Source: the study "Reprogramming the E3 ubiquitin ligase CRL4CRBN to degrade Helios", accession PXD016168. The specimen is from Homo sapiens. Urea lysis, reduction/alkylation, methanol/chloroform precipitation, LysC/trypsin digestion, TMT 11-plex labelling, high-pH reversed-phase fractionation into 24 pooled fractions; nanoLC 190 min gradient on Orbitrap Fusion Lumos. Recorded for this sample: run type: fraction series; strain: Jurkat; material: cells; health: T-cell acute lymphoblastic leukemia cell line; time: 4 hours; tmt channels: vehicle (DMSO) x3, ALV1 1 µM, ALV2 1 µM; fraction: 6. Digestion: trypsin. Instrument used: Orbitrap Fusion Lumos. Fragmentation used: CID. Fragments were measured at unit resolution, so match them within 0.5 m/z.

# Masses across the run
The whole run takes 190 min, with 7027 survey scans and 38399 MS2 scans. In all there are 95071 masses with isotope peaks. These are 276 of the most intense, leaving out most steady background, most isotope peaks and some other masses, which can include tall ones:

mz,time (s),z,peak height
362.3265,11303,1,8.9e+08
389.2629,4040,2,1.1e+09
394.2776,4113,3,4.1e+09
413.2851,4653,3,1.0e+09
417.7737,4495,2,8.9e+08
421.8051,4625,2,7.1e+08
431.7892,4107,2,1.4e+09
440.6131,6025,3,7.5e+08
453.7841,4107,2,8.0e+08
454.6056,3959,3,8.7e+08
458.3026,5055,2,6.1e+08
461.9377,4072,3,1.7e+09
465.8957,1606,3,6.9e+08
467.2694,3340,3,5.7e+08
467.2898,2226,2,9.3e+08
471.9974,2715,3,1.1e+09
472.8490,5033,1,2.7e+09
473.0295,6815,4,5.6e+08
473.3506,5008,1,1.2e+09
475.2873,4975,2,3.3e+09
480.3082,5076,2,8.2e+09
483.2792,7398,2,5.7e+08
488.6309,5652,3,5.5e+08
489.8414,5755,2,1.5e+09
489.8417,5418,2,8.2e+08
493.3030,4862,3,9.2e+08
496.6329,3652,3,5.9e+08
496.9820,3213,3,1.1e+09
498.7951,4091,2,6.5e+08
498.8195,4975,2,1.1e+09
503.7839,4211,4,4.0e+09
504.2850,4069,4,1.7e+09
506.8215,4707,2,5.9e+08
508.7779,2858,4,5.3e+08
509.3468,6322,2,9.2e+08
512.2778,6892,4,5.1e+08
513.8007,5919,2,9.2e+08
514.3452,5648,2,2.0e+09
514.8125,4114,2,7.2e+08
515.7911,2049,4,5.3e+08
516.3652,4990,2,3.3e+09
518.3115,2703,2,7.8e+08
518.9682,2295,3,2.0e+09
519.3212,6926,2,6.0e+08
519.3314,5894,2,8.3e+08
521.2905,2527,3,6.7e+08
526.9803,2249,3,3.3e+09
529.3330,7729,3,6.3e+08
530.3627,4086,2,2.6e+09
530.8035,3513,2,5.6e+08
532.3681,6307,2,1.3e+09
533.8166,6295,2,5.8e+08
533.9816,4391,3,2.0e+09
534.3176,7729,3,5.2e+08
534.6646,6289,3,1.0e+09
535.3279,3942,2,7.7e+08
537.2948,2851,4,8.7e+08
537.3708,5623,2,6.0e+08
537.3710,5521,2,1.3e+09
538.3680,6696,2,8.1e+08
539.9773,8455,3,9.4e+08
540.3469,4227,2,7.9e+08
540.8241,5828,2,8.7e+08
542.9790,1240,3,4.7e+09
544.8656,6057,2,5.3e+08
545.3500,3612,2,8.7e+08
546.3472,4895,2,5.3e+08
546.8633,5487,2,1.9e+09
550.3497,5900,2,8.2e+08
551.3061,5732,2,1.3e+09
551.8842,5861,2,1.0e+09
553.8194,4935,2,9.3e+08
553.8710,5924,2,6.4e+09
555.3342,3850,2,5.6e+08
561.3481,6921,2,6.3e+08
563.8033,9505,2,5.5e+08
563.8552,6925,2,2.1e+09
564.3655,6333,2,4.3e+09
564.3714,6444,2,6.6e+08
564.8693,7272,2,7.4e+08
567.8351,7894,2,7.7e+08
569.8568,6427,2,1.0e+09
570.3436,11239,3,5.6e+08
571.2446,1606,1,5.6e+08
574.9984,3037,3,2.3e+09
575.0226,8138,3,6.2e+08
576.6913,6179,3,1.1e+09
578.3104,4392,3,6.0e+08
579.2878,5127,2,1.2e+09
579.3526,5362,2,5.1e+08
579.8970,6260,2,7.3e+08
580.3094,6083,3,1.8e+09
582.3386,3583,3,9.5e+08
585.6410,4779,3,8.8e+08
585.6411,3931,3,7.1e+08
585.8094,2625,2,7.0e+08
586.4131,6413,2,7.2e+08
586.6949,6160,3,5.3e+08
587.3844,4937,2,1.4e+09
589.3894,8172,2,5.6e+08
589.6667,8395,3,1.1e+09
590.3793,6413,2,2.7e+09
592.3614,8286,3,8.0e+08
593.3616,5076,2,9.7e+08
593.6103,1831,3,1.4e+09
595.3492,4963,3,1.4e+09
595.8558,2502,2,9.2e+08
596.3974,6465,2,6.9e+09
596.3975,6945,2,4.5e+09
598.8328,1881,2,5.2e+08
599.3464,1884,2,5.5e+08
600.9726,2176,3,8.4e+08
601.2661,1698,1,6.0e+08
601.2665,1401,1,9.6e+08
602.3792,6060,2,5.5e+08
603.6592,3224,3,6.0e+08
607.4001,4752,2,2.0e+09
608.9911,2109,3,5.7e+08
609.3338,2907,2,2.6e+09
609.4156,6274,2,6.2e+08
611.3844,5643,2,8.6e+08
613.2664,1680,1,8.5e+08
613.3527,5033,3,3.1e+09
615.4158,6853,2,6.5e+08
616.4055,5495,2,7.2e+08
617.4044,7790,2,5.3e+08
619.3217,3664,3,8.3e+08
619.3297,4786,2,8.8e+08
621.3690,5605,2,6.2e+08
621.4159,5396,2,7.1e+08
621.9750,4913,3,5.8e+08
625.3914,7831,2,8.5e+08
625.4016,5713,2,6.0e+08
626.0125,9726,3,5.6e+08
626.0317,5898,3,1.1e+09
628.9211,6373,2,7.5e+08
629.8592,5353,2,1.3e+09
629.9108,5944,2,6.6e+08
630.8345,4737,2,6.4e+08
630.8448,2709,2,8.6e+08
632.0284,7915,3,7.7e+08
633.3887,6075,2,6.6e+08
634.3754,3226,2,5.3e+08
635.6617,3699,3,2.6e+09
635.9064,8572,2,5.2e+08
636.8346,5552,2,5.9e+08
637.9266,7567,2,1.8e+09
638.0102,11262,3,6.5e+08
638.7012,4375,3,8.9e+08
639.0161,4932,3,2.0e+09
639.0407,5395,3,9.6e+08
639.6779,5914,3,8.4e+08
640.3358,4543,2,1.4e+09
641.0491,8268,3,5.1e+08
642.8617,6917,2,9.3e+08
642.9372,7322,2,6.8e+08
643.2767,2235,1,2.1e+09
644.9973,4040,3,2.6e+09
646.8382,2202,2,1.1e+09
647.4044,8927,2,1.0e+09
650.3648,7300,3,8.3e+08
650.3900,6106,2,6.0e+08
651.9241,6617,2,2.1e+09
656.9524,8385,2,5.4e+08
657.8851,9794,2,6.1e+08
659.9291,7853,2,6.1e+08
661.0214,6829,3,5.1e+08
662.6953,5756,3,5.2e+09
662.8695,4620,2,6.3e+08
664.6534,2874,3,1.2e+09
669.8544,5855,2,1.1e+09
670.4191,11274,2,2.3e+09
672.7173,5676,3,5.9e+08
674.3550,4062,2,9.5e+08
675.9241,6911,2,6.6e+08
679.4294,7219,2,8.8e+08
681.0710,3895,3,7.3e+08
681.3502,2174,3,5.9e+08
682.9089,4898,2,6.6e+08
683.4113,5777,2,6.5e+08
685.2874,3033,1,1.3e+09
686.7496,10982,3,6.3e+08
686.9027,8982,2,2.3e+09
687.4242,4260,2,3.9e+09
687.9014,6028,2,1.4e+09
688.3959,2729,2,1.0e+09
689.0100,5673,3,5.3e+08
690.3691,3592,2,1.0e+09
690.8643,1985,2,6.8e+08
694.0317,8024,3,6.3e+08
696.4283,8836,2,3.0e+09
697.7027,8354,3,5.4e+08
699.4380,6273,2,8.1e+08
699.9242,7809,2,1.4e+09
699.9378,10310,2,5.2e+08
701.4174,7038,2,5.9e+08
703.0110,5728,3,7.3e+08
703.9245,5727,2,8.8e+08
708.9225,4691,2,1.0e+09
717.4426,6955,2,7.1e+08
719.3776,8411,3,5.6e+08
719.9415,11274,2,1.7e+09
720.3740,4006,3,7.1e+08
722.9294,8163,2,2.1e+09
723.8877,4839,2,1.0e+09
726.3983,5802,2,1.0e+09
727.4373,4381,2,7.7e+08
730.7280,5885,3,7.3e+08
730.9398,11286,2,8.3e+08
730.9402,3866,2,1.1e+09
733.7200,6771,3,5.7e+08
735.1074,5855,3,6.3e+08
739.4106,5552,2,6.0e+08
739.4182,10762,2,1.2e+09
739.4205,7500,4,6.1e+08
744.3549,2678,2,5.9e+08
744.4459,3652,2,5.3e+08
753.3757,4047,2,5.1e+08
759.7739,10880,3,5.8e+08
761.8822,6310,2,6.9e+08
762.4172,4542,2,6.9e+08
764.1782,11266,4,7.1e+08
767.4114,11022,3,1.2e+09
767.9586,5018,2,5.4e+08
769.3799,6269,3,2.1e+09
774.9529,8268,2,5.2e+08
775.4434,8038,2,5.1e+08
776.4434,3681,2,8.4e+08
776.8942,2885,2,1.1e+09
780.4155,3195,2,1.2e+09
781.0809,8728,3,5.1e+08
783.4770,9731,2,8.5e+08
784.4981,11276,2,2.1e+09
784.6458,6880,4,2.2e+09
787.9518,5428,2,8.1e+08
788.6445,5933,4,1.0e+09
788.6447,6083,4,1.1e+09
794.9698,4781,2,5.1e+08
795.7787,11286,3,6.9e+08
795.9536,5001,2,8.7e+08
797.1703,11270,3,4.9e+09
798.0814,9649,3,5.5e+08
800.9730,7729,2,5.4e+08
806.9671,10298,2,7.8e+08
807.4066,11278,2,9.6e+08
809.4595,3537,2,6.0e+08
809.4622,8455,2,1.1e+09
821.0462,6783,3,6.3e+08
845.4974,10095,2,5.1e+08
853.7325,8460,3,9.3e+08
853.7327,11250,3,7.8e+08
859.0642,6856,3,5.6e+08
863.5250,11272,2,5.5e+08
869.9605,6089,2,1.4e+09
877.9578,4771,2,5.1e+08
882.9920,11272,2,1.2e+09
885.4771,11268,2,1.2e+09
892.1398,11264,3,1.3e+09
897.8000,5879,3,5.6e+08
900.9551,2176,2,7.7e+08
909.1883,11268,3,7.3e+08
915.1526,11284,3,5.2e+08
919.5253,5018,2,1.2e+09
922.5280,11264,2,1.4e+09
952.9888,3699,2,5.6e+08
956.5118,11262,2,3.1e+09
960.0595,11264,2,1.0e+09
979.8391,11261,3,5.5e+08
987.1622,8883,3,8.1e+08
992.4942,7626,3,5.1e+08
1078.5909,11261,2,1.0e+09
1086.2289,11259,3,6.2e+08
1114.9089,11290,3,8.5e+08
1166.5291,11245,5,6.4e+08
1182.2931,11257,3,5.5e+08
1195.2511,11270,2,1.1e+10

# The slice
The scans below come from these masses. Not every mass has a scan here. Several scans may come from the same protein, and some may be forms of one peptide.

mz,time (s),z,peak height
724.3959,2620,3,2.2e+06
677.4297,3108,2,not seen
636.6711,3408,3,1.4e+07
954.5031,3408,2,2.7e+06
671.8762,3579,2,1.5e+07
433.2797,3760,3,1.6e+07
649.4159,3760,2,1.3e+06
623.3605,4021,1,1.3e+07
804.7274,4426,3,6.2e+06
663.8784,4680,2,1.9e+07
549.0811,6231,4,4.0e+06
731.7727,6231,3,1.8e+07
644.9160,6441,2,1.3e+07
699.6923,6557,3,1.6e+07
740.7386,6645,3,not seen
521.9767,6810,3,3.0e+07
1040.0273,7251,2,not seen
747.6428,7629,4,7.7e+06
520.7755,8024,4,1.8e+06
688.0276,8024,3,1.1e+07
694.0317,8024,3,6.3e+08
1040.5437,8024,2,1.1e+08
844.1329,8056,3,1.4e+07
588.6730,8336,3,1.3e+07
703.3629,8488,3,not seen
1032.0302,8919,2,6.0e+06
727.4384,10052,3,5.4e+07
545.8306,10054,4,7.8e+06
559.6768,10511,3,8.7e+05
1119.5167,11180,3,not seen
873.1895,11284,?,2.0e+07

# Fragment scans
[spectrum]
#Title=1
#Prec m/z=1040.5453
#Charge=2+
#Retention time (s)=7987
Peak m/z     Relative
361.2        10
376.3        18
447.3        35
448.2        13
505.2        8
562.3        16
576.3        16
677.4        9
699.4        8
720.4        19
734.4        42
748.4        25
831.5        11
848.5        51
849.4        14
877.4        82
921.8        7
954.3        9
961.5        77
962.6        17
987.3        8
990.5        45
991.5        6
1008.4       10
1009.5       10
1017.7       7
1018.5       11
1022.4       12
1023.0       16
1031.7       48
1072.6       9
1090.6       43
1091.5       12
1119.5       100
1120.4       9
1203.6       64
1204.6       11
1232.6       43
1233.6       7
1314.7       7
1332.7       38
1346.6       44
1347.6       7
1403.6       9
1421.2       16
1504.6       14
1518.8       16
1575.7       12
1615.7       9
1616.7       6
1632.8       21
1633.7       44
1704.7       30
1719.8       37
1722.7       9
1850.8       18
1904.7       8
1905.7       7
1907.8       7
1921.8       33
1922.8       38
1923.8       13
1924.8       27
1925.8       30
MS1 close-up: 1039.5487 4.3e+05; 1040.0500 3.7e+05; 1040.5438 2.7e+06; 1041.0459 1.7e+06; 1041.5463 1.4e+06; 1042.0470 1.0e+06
What each peak is: 376.3 y1, 447.3 y2, 576.3 y3, 677.4 y4, 734.4 y5, 848.5 y6, 961.5 y7, 1090.6 y8, 1203.6 y9, 1332.7 y10, 1518.8 y11, 1575.7 y12, 1632.8 y13, 1719.8 y14, 361.2 b1, 448.2 b2, 505.2 b3, 562.3 b4, 748.4 b5, 877.4 b6, 990.5 b7, 1119.5 b8, 1232.6 b9, 1346.6 b10, 1403.6 b11, 1504.6 b12, 1633.7 b13, 1704.7 b14, 831.5 y6-NH3, 1072.6 y8-H2O, 1314.7 y10-H2O, 1615.7 b13-H2O, 720.4 a5, 1031.7 precursor-H2O^2, 962.6 y7 M+1, 991.5 b7 M+1, 1091.5 y8 M+1, 1120.4 b8 M+1, 1204.6 y9 M+1, 1233.6 b9 M+1, 1347.6 b10 M+1
Candidate sequences:
* [TMT6plex]-MSGGWELELNGTEAK[TMT6plex]	very strong, 99%
From: Complement component 1 Q subcomponent-binding protein, mitochondrial (C1QBP, Q07021)

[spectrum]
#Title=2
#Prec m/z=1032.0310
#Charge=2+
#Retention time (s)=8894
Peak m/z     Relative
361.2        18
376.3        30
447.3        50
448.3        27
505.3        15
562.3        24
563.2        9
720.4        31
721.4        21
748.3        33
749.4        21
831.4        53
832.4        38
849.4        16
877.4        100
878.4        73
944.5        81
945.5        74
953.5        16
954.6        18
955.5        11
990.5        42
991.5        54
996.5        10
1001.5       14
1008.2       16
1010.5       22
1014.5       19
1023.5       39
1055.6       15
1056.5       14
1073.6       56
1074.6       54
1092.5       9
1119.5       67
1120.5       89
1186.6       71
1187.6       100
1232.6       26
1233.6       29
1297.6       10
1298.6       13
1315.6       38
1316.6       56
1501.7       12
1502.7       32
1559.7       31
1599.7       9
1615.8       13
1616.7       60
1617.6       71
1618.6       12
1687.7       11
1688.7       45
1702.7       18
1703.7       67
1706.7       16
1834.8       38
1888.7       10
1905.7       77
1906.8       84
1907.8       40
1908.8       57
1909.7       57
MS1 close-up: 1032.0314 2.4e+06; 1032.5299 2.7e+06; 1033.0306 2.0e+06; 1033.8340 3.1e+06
Compared with scan 1, the neutral mass is about 17.03 Da lighter. The peaks in common include scan 1's b4, b5, b6, b7, b8, b9, y1 and y2. Moved by the same mass: scan 1's b13 to 1616.7, b14 to 1687.7, y6 to 831.4, y7 to 944.5, y8 to 1073.6.
What each peak is: 376.3 y1, 447.3 y2, 831.4 y6, 944.5 y7, 1073.6 y8, 1186.6 y9, 1315.6 y10, 1501.7 y11, 1615.8 y13, 1702.7 y14, 361.2 b1, 505.3 b3, 562.3 b4, 748.3 b5, 877.4 b6, 990.5 b7, 1119.5 b8, 1232.6 b9, 1616.7 b13, 1687.7 b14, 1055.6 y8-H2O, 1297.6 y10-H2O, 1298.6 y10-NH3, 1599.7 b13-NH3, 720.4 a5, 849.4 a6, 563.2 b4 M+1, 749.4 b5 M+1, 1617.6 b13 M+1
Candidate sequences:
* [TMT6plex]-MSGGWELELN[Ammonia-loss]GTEAK[TMT6plex]	moderate, 70%
From: Complement component 1 Q subcomponent-binding protein, mitochondrial (C1QBP, Q07021), if the peptide is right

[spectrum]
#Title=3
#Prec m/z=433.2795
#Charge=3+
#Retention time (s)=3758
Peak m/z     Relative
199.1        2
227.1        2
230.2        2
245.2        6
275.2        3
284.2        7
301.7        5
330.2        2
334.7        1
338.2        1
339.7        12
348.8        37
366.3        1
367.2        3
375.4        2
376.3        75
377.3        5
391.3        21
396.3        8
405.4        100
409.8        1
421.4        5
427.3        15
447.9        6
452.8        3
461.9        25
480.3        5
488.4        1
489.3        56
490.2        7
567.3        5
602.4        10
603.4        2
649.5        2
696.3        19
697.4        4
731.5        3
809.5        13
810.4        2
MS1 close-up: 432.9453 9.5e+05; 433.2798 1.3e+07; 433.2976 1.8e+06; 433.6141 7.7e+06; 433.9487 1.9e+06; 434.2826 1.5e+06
What each peak is: 376.3 y1, 489.3 y2, 245.2 y2^2, 602.4 y3, 301.7 y3^2, 731.5 y4, 367.2 b1, 480.3 b2, 567.3 b3, 284.2 b3^2, 696.3 b4, 348.8 b4^2, 809.5 b5, 405.4 b5^2, 461.9 b6^2, 339.7 b4-H2O^2, 396.3 b5-H2O^2, 452.8 b6-H2O^2, 427.3 precursor-H2O^3, 377.3 y1 M+1, 490.2 y2 M+1, 603.4 y3 M+1, 697.4 b4 M+1, 810.4 b5 M+1
Candidate sequences:
* [TMT6plex]-HLSELLK[TMT6plex]	strong, 90%
* [TMT6plex]-IHSEILK[TMT6plex]	very weak, 5%
From: Origin recognition complex subunit 4 (ORC4, O43929) (or a close relative)

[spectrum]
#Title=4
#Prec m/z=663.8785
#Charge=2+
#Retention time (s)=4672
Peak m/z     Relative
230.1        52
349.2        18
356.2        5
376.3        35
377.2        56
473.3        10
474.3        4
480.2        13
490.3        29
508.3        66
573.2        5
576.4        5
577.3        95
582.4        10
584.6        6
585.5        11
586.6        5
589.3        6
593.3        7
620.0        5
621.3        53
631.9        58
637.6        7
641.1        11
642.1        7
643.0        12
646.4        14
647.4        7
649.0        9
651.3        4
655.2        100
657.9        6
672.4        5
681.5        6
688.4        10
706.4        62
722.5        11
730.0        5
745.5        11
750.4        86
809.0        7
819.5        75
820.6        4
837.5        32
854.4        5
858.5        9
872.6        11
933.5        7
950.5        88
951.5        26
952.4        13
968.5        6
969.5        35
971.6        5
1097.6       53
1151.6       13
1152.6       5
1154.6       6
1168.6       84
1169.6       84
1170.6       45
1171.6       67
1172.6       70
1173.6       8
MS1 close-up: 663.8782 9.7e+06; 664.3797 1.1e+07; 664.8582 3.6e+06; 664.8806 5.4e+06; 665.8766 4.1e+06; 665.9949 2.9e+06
What each peak is: 376.3 y1, 490.3 y2, 577.3 y3, 706.4 y4, 819.5 y5, 950.5 y6, 377.2 b1, 508.3 b2, 621.3 b3, 750.4 b4, 837.5 b5, 473.3 y2-NH3, 688.4 y4-H2O, 349.2 a1, 480.2 a2, 593.3 a3, 655.2 precursor-H2O^2, 474.3 y2-NH3 M+1, 820.6 y5 M+1
Candidate sequences:
* [TMT6plex]-FMLESNK[TMT6plex]	very strong, 99%
From: LIX1-like protein (LIX1L, Q8IVB5)

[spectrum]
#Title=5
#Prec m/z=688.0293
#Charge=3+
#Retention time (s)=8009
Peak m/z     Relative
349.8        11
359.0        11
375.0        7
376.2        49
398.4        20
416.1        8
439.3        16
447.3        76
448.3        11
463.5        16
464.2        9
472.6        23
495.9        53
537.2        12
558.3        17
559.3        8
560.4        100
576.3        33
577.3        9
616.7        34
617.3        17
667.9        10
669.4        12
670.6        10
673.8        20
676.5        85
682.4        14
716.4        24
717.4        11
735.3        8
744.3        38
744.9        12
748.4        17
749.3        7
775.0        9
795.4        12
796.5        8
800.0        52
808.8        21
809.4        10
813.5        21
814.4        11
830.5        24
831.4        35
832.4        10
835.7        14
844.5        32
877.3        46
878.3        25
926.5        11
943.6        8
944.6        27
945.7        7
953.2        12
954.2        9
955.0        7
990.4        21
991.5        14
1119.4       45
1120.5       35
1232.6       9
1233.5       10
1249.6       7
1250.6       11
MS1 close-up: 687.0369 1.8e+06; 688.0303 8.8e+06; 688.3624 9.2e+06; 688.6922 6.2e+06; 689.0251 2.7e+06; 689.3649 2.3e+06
Against scan 1, the neutral mass is about 18.01 Da lighter. Shared peaks include scan 1's b5, b6, b7, b8, b9, y1, y2 and y3. Moved by the same mass: scan 1's y5 to 716.4, y6 to 830.5, y7 to 943.6.
What each peak is: 376.2 y1, 447.3 y2, 576.3 y3, 716.4 y5, 830.5 y6, 943.6 y7, 748.4 b5, 877.3 b6, 990.4 b7, 495.9 b7^2, 1119.4 b8, 560.4 b8^2, 1232.6 b9, 616.7 b9^2, 673.8 b10^2, 744.3 b12^2, 558.3 y3-H2O, 926.5 y7-NH3, 577.3 y3 M+1, 717.4 y5 M+1, 749.3 b5 M+1, 878.3 b6 M+1, 991.5 b7 M+1, 1120.5 b8 M+1
Candidate sequences:
* [TMT6plex]-MSGGWELELNGT[Dehydrated]EAK[TMT6plex]	strong, 85%
From: Complement component 1 Q subcomponent-binding protein, mitochondrial (C1QBP, Q07021)

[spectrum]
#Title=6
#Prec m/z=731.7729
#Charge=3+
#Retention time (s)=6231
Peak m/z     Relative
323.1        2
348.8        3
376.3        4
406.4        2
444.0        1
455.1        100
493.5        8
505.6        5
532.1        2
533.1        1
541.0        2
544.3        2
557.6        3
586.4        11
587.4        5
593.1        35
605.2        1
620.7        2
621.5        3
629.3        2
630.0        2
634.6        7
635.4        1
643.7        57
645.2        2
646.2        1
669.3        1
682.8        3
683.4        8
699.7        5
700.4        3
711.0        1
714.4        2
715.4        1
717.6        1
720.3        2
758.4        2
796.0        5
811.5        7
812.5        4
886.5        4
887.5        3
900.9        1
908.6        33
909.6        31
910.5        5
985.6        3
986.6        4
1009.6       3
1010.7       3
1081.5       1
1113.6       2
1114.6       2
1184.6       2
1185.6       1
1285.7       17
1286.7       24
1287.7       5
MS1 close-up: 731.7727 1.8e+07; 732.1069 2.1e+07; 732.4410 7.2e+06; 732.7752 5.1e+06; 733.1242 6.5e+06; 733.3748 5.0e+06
What each peak is: 376.3 y1, 586.4 y3, 811.5 y5, 908.6 y6, 455.1 y6^2, 1009.6 y7, 886.5 b6, 985.6 b7, 593.1 b9^2, 1285.7 b10, 643.7 b10^2, 682.8 b11-H2O^2, 587.4 y3 M+1, 812.5 y5 M+1
Candidate sequences:
* [TMT6plex]-NTVTLQVQATPPQPIK[TMT6plex]	very strong, 99%
From: Isoform 2 of PHD finger protein 21A (PHF21A, Q96BD5-2)

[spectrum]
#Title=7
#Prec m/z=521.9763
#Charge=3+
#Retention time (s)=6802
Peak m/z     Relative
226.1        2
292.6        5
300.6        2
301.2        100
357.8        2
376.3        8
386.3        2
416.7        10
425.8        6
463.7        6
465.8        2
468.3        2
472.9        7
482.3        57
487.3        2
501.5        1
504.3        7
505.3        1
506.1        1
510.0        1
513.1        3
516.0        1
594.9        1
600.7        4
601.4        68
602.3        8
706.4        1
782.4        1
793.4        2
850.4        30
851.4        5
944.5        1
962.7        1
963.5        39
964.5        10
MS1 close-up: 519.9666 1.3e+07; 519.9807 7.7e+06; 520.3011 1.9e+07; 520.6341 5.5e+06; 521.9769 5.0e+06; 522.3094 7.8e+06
What each peak is: 376.3 y1, 504.3 y2, 601.4 y3, 301.2 y3^2, 386.3 y5^2, 706.4 b4, 793.4 b5, 850.4 b6, 425.8 b6^2, 963.5 b7, 482.3 b7^2, 487.3 y2-NH3, 416.7 b6-H2O^2, 505.3 y2 M+1, 602.3 y3 M+1, 851.4 b6 M+1, 964.5 b7 M+1
Candidate sequences:
* [TMT6plex]-SELFSGLPQK[TMT6plex]	very strong, 99%
From: Probable arginine--tRNA ligase, mitochondrial (RARS2, Q5T160)

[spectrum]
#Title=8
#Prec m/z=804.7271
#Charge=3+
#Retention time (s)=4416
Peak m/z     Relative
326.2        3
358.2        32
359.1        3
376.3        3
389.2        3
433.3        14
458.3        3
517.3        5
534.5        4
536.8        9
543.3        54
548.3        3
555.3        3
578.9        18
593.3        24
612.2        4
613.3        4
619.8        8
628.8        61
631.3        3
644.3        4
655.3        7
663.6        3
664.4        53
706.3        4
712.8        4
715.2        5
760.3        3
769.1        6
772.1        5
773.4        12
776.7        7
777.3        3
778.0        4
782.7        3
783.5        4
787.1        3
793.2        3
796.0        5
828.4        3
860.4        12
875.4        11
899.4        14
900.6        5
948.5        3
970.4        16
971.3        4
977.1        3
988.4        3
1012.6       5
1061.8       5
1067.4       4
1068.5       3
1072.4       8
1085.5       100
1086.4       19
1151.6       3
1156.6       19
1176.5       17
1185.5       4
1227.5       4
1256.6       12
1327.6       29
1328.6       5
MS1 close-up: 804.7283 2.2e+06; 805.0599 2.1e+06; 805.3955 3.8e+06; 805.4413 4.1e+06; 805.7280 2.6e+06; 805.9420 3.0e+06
What each peak is: 389.2 y3, 517.3 y5, 631.3 y6, 760.3 y7, 875.4 y8, 988.4 y9, 1085.5 y10, 543.3 y10^2, 1156.6 y11, 578.9 y11^2, 358.2 b1, 773.4 b5, 860.4 b6, 1072.4 b8, 536.8 b8^2, 1185.5 b9, 593.3 b9^2, 1256.6 b10, 628.8 b10^2, 1327.6 b11, 664.4 b11^2, 712.8 b12^2, 948.5 b16^2, 977.1 b17^2, 1012.6 b18^2, 619.8 b10-H2O^2, 655.3 b11-H2O^2, 970.4 y9-H2O or y19-H2O^2, 359.1 b1 M+1, 1086.4 y10 M+1, 1328.6 b11 M+1
Candidate sequences:
* [TMT6plex]-QPGTC[Carbamidomethyl]SPDLAAPLDENGAVDR	very strong, 99%
From: Zinc finger protein 217 (ZNF217, O75362)

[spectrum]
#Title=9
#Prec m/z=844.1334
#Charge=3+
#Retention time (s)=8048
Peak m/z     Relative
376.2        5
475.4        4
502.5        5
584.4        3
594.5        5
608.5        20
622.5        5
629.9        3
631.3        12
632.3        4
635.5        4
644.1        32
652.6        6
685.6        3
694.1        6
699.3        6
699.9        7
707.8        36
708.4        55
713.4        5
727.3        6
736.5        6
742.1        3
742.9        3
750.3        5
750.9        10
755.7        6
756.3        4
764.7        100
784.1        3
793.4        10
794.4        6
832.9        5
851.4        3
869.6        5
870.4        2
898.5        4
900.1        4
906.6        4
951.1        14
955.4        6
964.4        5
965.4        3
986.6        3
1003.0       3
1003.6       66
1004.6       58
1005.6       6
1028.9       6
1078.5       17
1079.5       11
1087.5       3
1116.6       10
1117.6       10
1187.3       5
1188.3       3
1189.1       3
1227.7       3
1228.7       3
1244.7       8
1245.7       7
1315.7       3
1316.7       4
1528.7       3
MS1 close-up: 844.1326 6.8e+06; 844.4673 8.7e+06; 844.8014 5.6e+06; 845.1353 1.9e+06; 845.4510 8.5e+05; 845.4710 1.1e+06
What each peak is: 376.2 y1, 475.4 y2, 622.5 y3, 736.5 y4, 793.4 y5, 906.6 y6, 1003.6 y7, 1116.6 y8, 1244.7 y9, 1315.7 y10, 784.1 y12^2, 631.3 b4, 851.4 b6, 964.4 b7, 1078.5 b8, 608.5 b9^2, 644.1 b10^2, 707.8 b11^2, 764.7 b12^2, 986.6 y7-NH3, 1227.7 y9-NH3, 632.3 b4 M+1, 965.4 b7 M+1, 1079.5 b8 M+1, 1228.7 y9-NH3 M+1, 1245.7 y9 M+1
Candidate sequences:
* [TMT6plex]-QASDYGINHAQLPLGNFVK[TMT6plex]	very strong, 99%
From: tRNA methyltransferase 10 homolog A (TRMT10A, Q8TBZ6)

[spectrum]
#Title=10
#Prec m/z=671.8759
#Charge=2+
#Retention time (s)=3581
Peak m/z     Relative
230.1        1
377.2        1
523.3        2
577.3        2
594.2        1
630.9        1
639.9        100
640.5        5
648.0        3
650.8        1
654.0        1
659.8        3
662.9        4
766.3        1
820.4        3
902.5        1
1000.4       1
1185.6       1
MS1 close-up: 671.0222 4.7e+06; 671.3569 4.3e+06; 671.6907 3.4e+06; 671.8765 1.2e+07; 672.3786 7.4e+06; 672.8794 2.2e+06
Against scan 4, the neutral mass is about 15.99 Da heavier. Shared peaks include that scan's b1 and y3. Moved by the same mass: that scan's b4 to 766.3.
What each peak is: 577.3 y3, 377.2 b1, 766.3 b4, 662.9 precursor-H2O^2
Candidate sequences:
* [TMT6plex]-FM[Oxidation]LESNK[TMT6plex]	moderate, 70%
From: LIX1-like protein (LIX1L, Q8IVB5), if the peptide is right

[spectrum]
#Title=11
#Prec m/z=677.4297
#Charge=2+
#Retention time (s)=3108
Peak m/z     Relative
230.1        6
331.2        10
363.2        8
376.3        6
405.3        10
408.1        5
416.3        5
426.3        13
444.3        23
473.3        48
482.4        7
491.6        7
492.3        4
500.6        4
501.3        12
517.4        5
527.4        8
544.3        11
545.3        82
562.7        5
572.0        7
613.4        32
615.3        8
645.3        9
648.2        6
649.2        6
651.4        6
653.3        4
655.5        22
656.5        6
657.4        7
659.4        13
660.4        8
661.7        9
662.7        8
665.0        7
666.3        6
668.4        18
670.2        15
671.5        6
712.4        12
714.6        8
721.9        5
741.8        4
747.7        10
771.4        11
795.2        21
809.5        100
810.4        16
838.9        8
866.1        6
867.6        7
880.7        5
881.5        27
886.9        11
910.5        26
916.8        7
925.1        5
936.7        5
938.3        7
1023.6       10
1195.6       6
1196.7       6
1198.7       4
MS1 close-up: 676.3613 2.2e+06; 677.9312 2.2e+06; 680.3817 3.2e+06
What each peak is: 376.3 y1, 473.3 y2, 544.3 y3, 615.3 y4, 712.4 y5, 809.5 y6, 405.3 y6^2, 910.5 y7, 1023.6 y8, 331.2 b1, 444.3 b2, 545.3 b3, 881.5 b7, 426.3 b2-H2O, 416.3 a2, 517.4 a3, 668.4 precursor-H2O^2
Candidate sequences:
* [TMT6plex]-TITPPAAPK[TMT6plex]	very strong, 99%
From: Isoform 2 of PHD finger protein 21A (PHF21A, Q96BD5-2) (or a close relative)

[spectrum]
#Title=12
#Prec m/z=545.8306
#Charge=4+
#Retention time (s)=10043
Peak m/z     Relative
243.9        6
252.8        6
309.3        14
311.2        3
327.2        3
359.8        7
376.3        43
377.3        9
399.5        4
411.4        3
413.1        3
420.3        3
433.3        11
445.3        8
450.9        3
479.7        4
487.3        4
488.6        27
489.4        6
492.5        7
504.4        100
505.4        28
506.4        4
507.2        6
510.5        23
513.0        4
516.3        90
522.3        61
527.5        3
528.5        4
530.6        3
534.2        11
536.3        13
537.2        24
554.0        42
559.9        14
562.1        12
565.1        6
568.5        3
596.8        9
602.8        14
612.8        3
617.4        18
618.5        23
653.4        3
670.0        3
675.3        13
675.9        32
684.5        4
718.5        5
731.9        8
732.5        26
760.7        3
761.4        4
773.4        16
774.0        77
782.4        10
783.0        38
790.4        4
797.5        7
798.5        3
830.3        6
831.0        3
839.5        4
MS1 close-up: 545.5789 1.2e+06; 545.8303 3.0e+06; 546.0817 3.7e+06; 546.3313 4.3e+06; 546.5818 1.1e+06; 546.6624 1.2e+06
What each peak is: 376.3 y1, 504.4 y2, 617.4 y3, 309.3 y3^2, 718.5 y4, 528.5 b3, 562.1 b8^2, 618.5 b9^2, 675.3 b10^2, 731.9 b11^2, 782.4 b12^2, 377.3 y1 M+1
Candidate sequences:
* [TMT6plex]-AVQHC[Carbamidomethyl]LALLNLTLQK[TMT6plex]	very strong, 99%
From: Nuclear pore complex protein Nup205 (NUP205, Q92621)

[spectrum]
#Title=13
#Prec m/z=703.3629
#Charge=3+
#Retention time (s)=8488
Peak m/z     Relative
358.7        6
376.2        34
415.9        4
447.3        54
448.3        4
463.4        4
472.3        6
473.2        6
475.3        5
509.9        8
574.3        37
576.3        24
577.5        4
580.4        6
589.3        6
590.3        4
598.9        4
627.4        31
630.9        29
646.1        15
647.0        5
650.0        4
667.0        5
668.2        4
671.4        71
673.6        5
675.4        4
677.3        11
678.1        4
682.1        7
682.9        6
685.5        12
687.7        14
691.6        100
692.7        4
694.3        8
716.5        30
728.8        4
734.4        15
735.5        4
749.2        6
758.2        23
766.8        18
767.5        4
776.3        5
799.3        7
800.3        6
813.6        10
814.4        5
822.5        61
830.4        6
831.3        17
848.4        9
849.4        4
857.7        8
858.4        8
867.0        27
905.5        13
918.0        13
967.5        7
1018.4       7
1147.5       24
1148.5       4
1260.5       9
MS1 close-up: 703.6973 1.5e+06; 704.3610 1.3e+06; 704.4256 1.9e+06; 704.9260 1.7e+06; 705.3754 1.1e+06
Compared with scan 1, this peptide measures about 27.99 Da heavier. Recurring here: scan 1's y1, y2, y3, y4, y5 and y6. Moved by the same mass: that scan's b5 to 776.3, b6 to 905.5, b7 to 1018.4, b8 to 1147.5, b9 to 1260.5.
What each peak is: 376.2 y1, 447.3 y2, 576.3 y3, 677.3 y4, 734.4 y5, 848.4 y6, 667.0 y10^2, 776.3 b5, 905.5 b6, 1018.4 b7, 509.9 b7^2, 1147.5 b8, 574.3 b8^2, 1260.5 b9, 630.9 b9^2, 687.7 b10^2, 716.5 b11^2, 766.8 b12^2, 867.0 b14^2, 830.4 y6-H2O, 822.5 b13-H2O^2, 831.3 b13^2 or y6-NH3, 577.5 y3 M+1, 735.5 y5 M+1, 849.4 y6 M+1, 1148.5 b8 M+1
Candidate sequences:
* [TMT6plex]-MS[Formyl]GGWELELNGTEAK[TMT6plex]	strong, 85%
From: Complement component 1 Q subcomponent-binding protein, mitochondrial (C1QBP, Q07021)

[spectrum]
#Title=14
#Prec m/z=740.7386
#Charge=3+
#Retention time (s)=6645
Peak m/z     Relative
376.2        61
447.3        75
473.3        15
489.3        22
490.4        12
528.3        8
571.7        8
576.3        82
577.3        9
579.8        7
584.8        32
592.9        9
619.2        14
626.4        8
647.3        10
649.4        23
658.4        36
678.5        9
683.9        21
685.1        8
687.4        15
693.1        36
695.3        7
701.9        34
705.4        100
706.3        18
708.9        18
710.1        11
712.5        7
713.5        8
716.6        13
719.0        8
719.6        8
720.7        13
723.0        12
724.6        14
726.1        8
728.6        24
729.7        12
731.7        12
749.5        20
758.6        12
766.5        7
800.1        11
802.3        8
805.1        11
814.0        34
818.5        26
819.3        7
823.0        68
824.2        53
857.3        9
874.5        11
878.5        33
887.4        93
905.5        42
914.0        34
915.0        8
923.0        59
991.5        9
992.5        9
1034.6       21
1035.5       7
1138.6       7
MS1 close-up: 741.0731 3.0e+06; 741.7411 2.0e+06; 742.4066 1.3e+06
What each peak is: 376.2 y1, 447.3 y2, 576.3 y3, 705.4 y4, 818.5 y5, 905.5 y6, 1034.6 y7, 687.4 b4, 802.3 b5, 658.4 b10^2, 701.9 b11^2, 823.0 b13^2, 887.4 b14^2, 923.0 b15^2, 528.3 b8-H2O^2, 584.8 b9-H2O^2, 649.4 b10-H2O^2, 693.1 b11-H2O^2, 749.5 b12-H2O^2, 814.0 b13-H2O^2, 878.5 b14-H2O^2, 914.0 b15-H2O^2, 758.6 b12^2 or y12-H2O^2, 577.3 y3 M+1, 706.3 y4 M+1, 819.3 y5 M+1, 1035.5 y7 M+1
Candidate sequences:
* K[TMT6plex]VDDDLGTIESLEEAK[TMT6plex]	strong, 95%
From: Myosin-10 (MYH10, P35580)

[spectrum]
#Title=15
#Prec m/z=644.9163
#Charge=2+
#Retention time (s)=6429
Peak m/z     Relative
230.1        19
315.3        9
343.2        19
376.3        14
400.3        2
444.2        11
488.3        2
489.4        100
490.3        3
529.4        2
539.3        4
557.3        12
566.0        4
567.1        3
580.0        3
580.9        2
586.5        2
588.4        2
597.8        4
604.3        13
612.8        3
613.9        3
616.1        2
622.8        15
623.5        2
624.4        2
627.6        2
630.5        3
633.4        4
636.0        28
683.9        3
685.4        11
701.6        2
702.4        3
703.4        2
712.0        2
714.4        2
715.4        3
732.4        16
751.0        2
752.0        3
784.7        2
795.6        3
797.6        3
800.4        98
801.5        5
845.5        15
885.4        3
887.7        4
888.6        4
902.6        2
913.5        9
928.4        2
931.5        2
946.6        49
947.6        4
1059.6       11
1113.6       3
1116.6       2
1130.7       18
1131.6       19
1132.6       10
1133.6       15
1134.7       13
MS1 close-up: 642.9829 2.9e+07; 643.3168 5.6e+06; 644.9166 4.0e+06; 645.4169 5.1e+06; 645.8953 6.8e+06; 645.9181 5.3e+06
What each peak is: 376.3 y1, 489.4 y2, 604.3 y3, 732.4 y4, 845.5 y5, 946.6 y6, 343.2 b1, 444.2 b2, 557.3 b3, 685.4 b4, 800.4 b5, 913.5 b6, 714.4 y4-H2O, 715.4 y4-NH3, 539.3 b3-H2O, 315.3 a1, 529.4 a3, 636.0 precursor-H2O^2, 490.3 y2 M+1, 801.5 b5 M+1, 947.6 y6 M+1
Candidate sequences:
* [TMT6plex]-ITLQDLK[TMT6plex]	very strong, 99%
From: Serine/threonine-protein phosphatase 2A regulatory subunit B'' subunit beta (PPP2R3B, Q9Y5P8)

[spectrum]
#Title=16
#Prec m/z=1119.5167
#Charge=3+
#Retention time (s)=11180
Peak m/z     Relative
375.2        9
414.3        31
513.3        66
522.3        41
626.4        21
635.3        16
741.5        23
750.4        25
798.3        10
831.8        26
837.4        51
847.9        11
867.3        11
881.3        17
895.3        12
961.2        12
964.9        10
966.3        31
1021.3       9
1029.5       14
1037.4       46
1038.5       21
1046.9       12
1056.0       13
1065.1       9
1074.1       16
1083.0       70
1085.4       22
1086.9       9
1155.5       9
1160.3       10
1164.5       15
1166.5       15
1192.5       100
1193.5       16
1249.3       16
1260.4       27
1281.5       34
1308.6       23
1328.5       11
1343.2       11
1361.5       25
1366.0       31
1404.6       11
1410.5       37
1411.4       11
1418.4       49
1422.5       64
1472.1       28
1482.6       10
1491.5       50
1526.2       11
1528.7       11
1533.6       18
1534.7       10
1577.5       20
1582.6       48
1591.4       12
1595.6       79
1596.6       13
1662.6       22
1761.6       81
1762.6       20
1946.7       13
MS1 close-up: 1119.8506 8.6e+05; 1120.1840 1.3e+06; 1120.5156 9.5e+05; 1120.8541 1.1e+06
What each peak is: 375.2 y3, 522.3 y4, 635.3 y5, 750.4 y6, 837.4 y7, 966.3 y8, 1037.4 y9, 1166.5 y10, 1281.5 y11, 1410.5 y12, 1595.6 y14, 798.3 y14^2, 847.9 y15^2, 1083.0 y19^2, 1308.6 y22^2, 1366.0 y23^2, 1422.5 y24^2, 1472.1 y25^2, 1528.7 y26^2, 414.3 b2, 513.3 b3, 626.4 b4, 741.5 b5, 1029.5 b7, 1192.5 b8, 1533.6 b11, 1662.6 b12, 831.8 b12^2, 1761.6 b13, 881.3 b13^2, 1946.7 b15, 1160.3 b18^2, 1260.4 b20^2, 1361.5 b22^2, 1418.4 b23^2, 1491.5 b24^2, 1591.4 b26^2, 1074.1 y19-H2O^2, 1155.5 y20-H2O^2, 964.9 b15-H2O^2, 1086.9 b17-H2O^2, 1482.6 b24-H2O^2, 1526.2 b25-H2O^2, 1582.6 b26-H2O^2, 1164.5 y20^2 or a8, 1193.5 b8 M+1, 1411.4 y12 M+1, 1534.7 b11 M+1, 1596.6 y14 M+1, 1762.6 b13 M+1
Candidate sequences:
* [TMT6plex]-ALVLDC[Trioxidation]HYPEDEVGQEDEAESDIFSIR	strong, 90%
From: Complement component 1 Q subcomponent-binding protein, mitochondrial (C1QBP, Q07021)

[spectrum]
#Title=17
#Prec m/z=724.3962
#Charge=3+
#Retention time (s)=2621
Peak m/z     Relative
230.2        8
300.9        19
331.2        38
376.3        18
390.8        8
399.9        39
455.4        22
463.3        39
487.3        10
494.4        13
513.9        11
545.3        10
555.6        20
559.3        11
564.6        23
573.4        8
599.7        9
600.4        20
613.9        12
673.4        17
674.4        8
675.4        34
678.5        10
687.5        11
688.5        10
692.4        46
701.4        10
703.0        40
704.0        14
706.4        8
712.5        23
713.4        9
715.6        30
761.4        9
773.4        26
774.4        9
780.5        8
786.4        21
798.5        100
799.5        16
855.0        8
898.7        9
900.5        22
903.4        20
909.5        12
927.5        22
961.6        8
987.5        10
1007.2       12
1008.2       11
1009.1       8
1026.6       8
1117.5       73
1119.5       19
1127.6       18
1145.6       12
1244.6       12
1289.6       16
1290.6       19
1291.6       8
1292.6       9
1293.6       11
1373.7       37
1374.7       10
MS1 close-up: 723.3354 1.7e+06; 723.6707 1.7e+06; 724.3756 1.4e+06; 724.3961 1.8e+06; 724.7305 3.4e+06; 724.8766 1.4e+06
What each peak is: 376.3 y1, 463.3 y2, 600.4 y3, 300.9 y3^2, 701.4 y4, 798.5 y5, 399.9 y5^2, 927.5 y6, 1026.6 y7, 1127.6 y8, 559.3 b3, 673.4 b4, 900.5 b6, 987.5 b7, 1145.6 b9, 573.4 b9^2, 1244.6 b10, 1373.7 b11, 687.5 b11^2, 855.0 b14^2, 898.7 b15^2, 780.5 y5-H2O, 390.8 y5-H2O^2, 909.5 y6-H2O, 613.9 b10-H2O^2, 678.5 b11-H2O^2, 513.9 y7^2 or b8-H2O^2, 564.6 y8^2 or b9-H2O^2, 786.4 b5 or b13^2, 674.4 b4 M+1, 799.5 y5 M+1, 1374.7 b11 M+1
Candidate sequences:
* [TMT6plex]-SLENLNSGTVEPTHSK[TMT6plex]	very strong, 99%
From: Bifunctional 3'-5' exonuclease/ATP-dependent helicase WRN (WRN, Q14191)

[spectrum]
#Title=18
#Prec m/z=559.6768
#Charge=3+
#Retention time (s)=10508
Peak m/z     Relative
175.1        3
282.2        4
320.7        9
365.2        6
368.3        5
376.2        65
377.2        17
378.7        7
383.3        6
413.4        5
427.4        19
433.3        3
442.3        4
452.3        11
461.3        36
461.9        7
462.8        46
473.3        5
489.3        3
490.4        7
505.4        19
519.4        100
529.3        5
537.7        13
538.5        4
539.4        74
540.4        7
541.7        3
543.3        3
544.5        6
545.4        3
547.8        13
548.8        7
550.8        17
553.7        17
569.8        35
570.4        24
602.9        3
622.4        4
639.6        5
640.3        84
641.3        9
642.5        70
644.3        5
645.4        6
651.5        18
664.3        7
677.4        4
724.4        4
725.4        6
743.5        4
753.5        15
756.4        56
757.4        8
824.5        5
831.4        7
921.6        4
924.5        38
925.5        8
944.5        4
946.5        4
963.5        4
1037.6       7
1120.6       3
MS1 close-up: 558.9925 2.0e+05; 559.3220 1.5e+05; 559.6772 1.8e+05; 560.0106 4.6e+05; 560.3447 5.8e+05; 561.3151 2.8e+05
What each peak is: 376.2 y1, 539.4 y2, 640.3 y3, 320.7 y3^2, 753.5 y4, 824.5 y5, 921.6 y6, 461.3 y6^2, 442.3 b2, 570.4 b3, 756.4 b4, 427.4 b5^2, 924.5 b6, 462.8 b6^2, 1037.6 b7, 519.4 b7^2, 569.8 b8^2, 651.5 b9^2, 622.4 y3-H2O, 452.3 y6-H2O^2, 1120.6 b8-H2O, 642.5 b9-H2O^2, 553.7 precursor-H2O^3, 377.2 y1 M+1, 540.4 y2 M+1, 641.3 y3 M+1, 757.4 b4 M+1, 925.5 b6 M+1
Candidate sequences:
* [TMT6plex]-IVQWPAITYK[TMT6plex]	very strong, 99%
From: Lysine-specific demethylase 3A (KDM3A, Q9Y4C1)

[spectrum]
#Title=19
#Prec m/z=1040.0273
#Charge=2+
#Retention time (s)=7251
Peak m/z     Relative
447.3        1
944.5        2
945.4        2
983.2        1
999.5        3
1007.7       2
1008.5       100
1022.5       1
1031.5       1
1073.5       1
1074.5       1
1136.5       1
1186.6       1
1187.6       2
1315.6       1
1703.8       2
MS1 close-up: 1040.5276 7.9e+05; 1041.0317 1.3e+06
What each peak is: 447.3 y2, 944.5 y7, 1073.5 y8, 1186.6 y9, 1315.6 y10, 1703.8 b14, 1074.5 y8 M+1
Candidate sequences:
* [TMT6plex]-M[Oxidation]SGGWELELN[Ammonia-loss]GTEAK[TMT6plex]	very weak, 35%
From: Complement component 1 Q subcomponent-binding protein, mitochondrial (C1QBP, Q07021), if the peptide is right

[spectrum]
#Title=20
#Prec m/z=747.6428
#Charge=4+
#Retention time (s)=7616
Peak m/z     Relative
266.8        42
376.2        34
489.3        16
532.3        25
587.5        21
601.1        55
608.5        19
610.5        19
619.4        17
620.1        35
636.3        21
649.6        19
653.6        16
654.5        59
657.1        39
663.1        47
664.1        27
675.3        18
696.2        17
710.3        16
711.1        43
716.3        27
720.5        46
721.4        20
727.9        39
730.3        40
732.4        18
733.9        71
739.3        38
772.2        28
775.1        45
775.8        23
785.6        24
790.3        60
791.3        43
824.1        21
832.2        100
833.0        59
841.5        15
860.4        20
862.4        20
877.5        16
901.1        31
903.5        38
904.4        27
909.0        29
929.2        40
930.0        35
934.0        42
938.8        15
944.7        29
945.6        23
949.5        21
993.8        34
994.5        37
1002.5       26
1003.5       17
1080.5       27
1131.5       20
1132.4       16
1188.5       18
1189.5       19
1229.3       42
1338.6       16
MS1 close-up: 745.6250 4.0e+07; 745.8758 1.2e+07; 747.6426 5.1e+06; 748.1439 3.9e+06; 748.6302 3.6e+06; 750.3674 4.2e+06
What each peak is: 266.8 y2^2, 610.5 y9^2, 710.3 y11^2, 775.1 y12^2, 832.2 y13^2, 929.2 y15^2, 620.1 y15^3, 993.8 y16^2, 675.3 b4, 790.3 b5, 903.5 b6, 1002.5 b7, 1131.5 b8, 1188.5 b9, 720.5 b11^2, 841.5 b13^2, 938.8 b22^3, 775.8 b12-H2O^2, 532.3 y2 or a3, 663.1 y16^3 or b10^2, 904.4 b6 M+1, 1003.5 b7 M+1, 1132.4 b8 M+1
Candidate sequences:
* [TMT6plex]-GSWDDLVEGHNELSVSTLTADK[TMT6plex]R	very strong, 99%
From: Activating signal cointegrator 1 complex subunit 3 (ASCC3, Q8N3C0)

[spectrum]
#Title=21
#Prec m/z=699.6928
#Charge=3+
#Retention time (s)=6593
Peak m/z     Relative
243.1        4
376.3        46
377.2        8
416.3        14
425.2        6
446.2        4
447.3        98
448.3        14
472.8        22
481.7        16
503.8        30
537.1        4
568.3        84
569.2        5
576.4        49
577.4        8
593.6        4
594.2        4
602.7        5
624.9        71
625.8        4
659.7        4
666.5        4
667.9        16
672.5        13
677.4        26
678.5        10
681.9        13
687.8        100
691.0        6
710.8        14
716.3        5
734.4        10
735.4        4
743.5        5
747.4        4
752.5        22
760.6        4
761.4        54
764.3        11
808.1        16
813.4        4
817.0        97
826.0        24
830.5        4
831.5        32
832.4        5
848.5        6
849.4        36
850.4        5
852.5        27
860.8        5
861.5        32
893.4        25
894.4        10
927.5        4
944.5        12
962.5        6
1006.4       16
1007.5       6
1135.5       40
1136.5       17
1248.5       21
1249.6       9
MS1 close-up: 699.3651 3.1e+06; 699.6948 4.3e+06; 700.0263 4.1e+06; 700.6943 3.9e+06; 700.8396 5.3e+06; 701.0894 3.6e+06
Relative to scan 1, the neutral mass is about 16.98 Da heavier. The peaks in common include that scan's y1, y2, y3, y4 and y5.
What each peak is: 376.3 y1, 447.3 y2, 576.4 y3, 677.4 y4, 734.4 y5, 849.4 y6, 425.2 y6^2, 962.5 y7, 481.7 y7^2, 602.7 y9^2, 760.6 y11^2, 377.2 b1, 764.3 b5, 893.4 b6, 1006.4 b7, 503.8 b7^2, 1135.5 b8, 568.3 b8^2, 1248.5 b9, 624.9 b9^2, 710.8 b11^2, 761.4 b12^2, 826.0 b13^2, 716.3 y5-H2O, 831.5 y6-H2O, 944.5 y7-H2O, 472.8 y7-H2O^2, 446.2 b2-H2O, 752.5 b12-H2O^2, 817.0 b13-H2O^2 or y13^2, 448.3 y2 M+1, 577.4 y3 M+1, 678.5 y4 M+1, 735.4 y5 M+1, 850.4 y6 M+1, 894.4 b6 M+1, 1007.5 b7 M+1, 1136.5 b8 M+1, 1249.6 b9 M+1
Candidate sequences:
* [TMT6plex]-M[Oxidation]SGGWELELN[Deamidated]GTEAK[TMT6plex]	very strong, 98%
From: Complement component 1 Q subcomponent-binding protein, mitochondrial (C1QBP, Q07021)

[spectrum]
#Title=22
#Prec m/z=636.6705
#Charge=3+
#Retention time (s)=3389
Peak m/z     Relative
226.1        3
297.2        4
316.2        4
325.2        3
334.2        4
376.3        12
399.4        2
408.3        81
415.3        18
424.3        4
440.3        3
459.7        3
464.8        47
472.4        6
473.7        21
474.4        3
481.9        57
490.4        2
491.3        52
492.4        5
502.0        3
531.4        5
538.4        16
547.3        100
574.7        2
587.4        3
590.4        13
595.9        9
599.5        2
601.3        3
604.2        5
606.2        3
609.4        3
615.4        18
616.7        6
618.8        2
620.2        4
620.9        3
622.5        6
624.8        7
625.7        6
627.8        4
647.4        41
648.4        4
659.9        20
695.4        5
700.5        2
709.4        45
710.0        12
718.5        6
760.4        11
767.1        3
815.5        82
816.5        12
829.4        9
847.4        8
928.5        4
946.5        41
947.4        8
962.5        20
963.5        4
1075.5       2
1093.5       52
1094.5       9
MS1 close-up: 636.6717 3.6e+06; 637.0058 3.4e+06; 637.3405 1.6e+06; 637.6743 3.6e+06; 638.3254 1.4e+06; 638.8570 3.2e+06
What each peak is: 376.3 y1, 491.3 y2, 590.4 y3, 647.4 y4, 718.5 y5, 815.5 y6, 408.3 y6^2, 962.5 y7, 481.9 y7^2, 531.4 y8^2, 574.7 y9^2, 472.4 b2, 760.4 b4, 847.4 b5, 946.5 b6, 473.7 b6^2, 1093.5 b7, 547.3 b7^2, 595.9 b8^2, 659.9 b10^2, 709.4 b11^2, 829.4 b5-H2O, 928.5 b6-H2O, 464.8 b6-H2O^2, 1075.5 b7-H2O, 538.4 b7-H2O^2, 492.4 y2 M+1, 648.4 y4 M+1, 816.5 y6 M+1, 947.4 b6 M+1, 963.5 y7 M+1, 1094.5 b7 M+1
Candidate sequences:
* [TMT6plex]-ELC[Carbamidomethyl]QSVM[Oxidation]PAGVDK[TMT6plex]	very strong, 99%
From: Nuclear pore complex protein Nup205 (NUP205, Q92621)

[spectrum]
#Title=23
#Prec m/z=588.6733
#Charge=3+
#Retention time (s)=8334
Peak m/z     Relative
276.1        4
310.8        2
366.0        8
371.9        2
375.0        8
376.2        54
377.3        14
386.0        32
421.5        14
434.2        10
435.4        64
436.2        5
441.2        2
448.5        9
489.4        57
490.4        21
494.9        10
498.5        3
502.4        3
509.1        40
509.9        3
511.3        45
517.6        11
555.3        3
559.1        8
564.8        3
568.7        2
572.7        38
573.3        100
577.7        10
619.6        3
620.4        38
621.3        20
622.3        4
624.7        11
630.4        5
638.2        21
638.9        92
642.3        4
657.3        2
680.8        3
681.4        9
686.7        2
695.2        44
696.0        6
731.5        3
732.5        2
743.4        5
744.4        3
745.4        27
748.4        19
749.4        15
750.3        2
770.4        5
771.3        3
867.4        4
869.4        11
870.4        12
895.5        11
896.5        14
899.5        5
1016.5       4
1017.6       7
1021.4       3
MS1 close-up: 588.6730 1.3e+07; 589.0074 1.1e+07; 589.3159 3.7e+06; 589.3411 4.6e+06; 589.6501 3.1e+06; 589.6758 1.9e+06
What each peak is: 376.2 y1, 489.4 y2, 620.4 y3, 310.8 y3^2, 748.4 y4, 895.5 y5, 448.5 y5^2, 642.3 b3, 770.4 b4, 386.0 b4^2, 869.4 b5, 435.4 b5^2, 1016.5 b6, 509.1 b6^2, 573.3 b7^2, 638.2 b8^2, 695.2 b9^2, 377.3 y1 M+1, 490.4 y2 M+1, 621.3 y3 M+1, 771.3 b4 M+1
Candidate sequences:
* [TMT6plex]-HFQQVFQMLK[TMT6plex]	very strong, 99%
From: Probable arginine--tRNA ligase, mitochondrial (RARS2, Q5T160)

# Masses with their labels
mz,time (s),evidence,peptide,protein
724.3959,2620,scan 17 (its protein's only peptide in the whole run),[TMT6plex]-SLENLNSGTVEPTHSK[TMT6plex],WRN (rests on one peptide)
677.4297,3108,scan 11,[TMT6plex]-TITPPAAPK[TMT6plex],PHF21A (or a close relative)
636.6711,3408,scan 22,[TMT6plex]-ELC[Carbamidomethyl]QSVM[Oxidation]PAGVDK[TMT6plex],NUP205
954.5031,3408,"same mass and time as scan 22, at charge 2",[TMT6plex]-ELC[Carbamidomethyl]QSVM[Oxidation]PAGVDK[TMT6plex],NUP205
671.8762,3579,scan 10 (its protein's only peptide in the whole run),[TMT6plex]-FM[Oxidation]LESNK[TMT6plex] (uncertain),"LIX1L, if the peptide is right (rests on one peptide)"
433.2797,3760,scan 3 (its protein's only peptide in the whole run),[TMT6plex]-HLSELLK[TMT6plex],ORC4 (or a close relative) (rests on one peptide)
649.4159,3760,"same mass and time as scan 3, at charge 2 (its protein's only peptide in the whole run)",[TMT6plex]-HLSELLK[TMT6plex],ORC4 (or a close relative) (rests on one peptide)
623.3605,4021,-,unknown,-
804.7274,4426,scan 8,[TMT6plex]-QPGTC[Carbamidomethyl]SPDLAAPLDENGAVDR,ZNF217
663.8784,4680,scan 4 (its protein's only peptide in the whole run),[TMT6plex]-FMLESNK[TMT6plex],LIX1L (rests on one peptide)
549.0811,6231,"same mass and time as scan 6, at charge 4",[TMT6plex]-NTVTLQVQATPPQPIK[TMT6plex],PHF21A
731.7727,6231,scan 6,[TMT6plex]-NTVTLQVQATPPQPIK[TMT6plex],PHF21A
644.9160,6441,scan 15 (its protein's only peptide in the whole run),[TMT6plex]-ITLQDLK[TMT6plex],PPP2R3B (rests on one peptide)
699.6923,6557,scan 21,[TMT6plex]-M[Oxidation]SGGWELELN[Deamidated]GTEAK[TMT6plex],C1QBP
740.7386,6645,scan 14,K[TMT6plex]VDDDLGTIESLEEAK[TMT6plex],MYH10
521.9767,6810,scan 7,[TMT6plex]-SELFSGLPQK[TMT6plex],RARS2
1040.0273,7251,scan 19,[TMT6plex]-M[Oxidation]SGGWELELN[Ammonia-loss]GTEAK[TMT6plex] (only a guess),"C1QBP, if the peptide is right"
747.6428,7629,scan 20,[TMT6plex]-GSWDDLVEGHNELSVSTLTADK[TMT6plex]R,ASCC3
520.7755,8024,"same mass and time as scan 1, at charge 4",[TMT6plex]-MSGGWELELNGTEAK[TMT6plex],C1QBP
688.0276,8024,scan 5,[TMT6plex]-MSGGWELELNGT[Dehydrated]EAK[TMT6plex],C1QBP
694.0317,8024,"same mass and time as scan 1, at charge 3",[TMT6plex]-MSGGWELELNGTEAK[TMT6plex],C1QBP
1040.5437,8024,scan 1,[TMT6plex]-MSGGWELELNGTEAK[TMT6plex],C1QBP
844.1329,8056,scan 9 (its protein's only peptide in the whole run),[TMT6plex]-QASDYGINHAQLPLGNFVK[TMT6plex],TRMT10A (rests on one peptide)
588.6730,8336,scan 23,[TMT6plex]-HFQQVFQMLK[TMT6plex],RARS2
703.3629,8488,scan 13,[TMT6plex]-MS[Formyl]GGWELELNGTEAK[TMT6plex],C1QBP
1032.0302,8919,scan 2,[TMT6plex]-MSGGWELELN[Ammonia-loss]GTEAK[TMT6plex] (uncertain),"C1QBP, if the peptide is right"
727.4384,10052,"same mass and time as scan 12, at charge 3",[TMT6plex]-AVQHC[Carbamidomethyl]LALLNLTLQK[TMT6plex],NUP205
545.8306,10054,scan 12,[TMT6plex]-AVQHC[Carbamidomethyl]LALLNLTLQK[TMT6plex],NUP205
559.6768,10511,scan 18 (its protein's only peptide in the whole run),[TMT6plex]-IVQWPAITYK[TMT6plex],KDM3A (rests on one peptide)
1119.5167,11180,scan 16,[TMT6plex]-ALVLDC[Trioxidation]HYPEDEVGQEDEAESDIFSIR,C1QBP
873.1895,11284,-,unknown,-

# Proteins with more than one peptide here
- Scans 1, 5, 13, 16 and 21: 2 peptides of Complement component 1 Q subcomponent-binding protein, mitochondrial (C1QBP, Q07021). These scans cover residues 105-119 and 181-207 of its 282 residues. Scans 2 and 19 may belong here too.
- Scans 6 and 11: 2 peptides of Isoform 2 of PHD finger protein 21A (PHF21A, Q96BD5-2). These scans cover residues 200-215 and 349-357 of its 634 residues. 1 of the peptides could also come from a close relative.
- Scans 7 and 23: 2 peptides of Probable arginine--tRNA ligase, mitochondrial (RARS2, Q5T160). These scans cover residues 116-125 and 353-362 of its 578 residues.
- Scans 12 and 22: 2 peptides of Nuclear pore complex protein Nup205 (NUP205, Q92621). These scans cover residues 845-859 and 1853-1865 of its 2012 residues.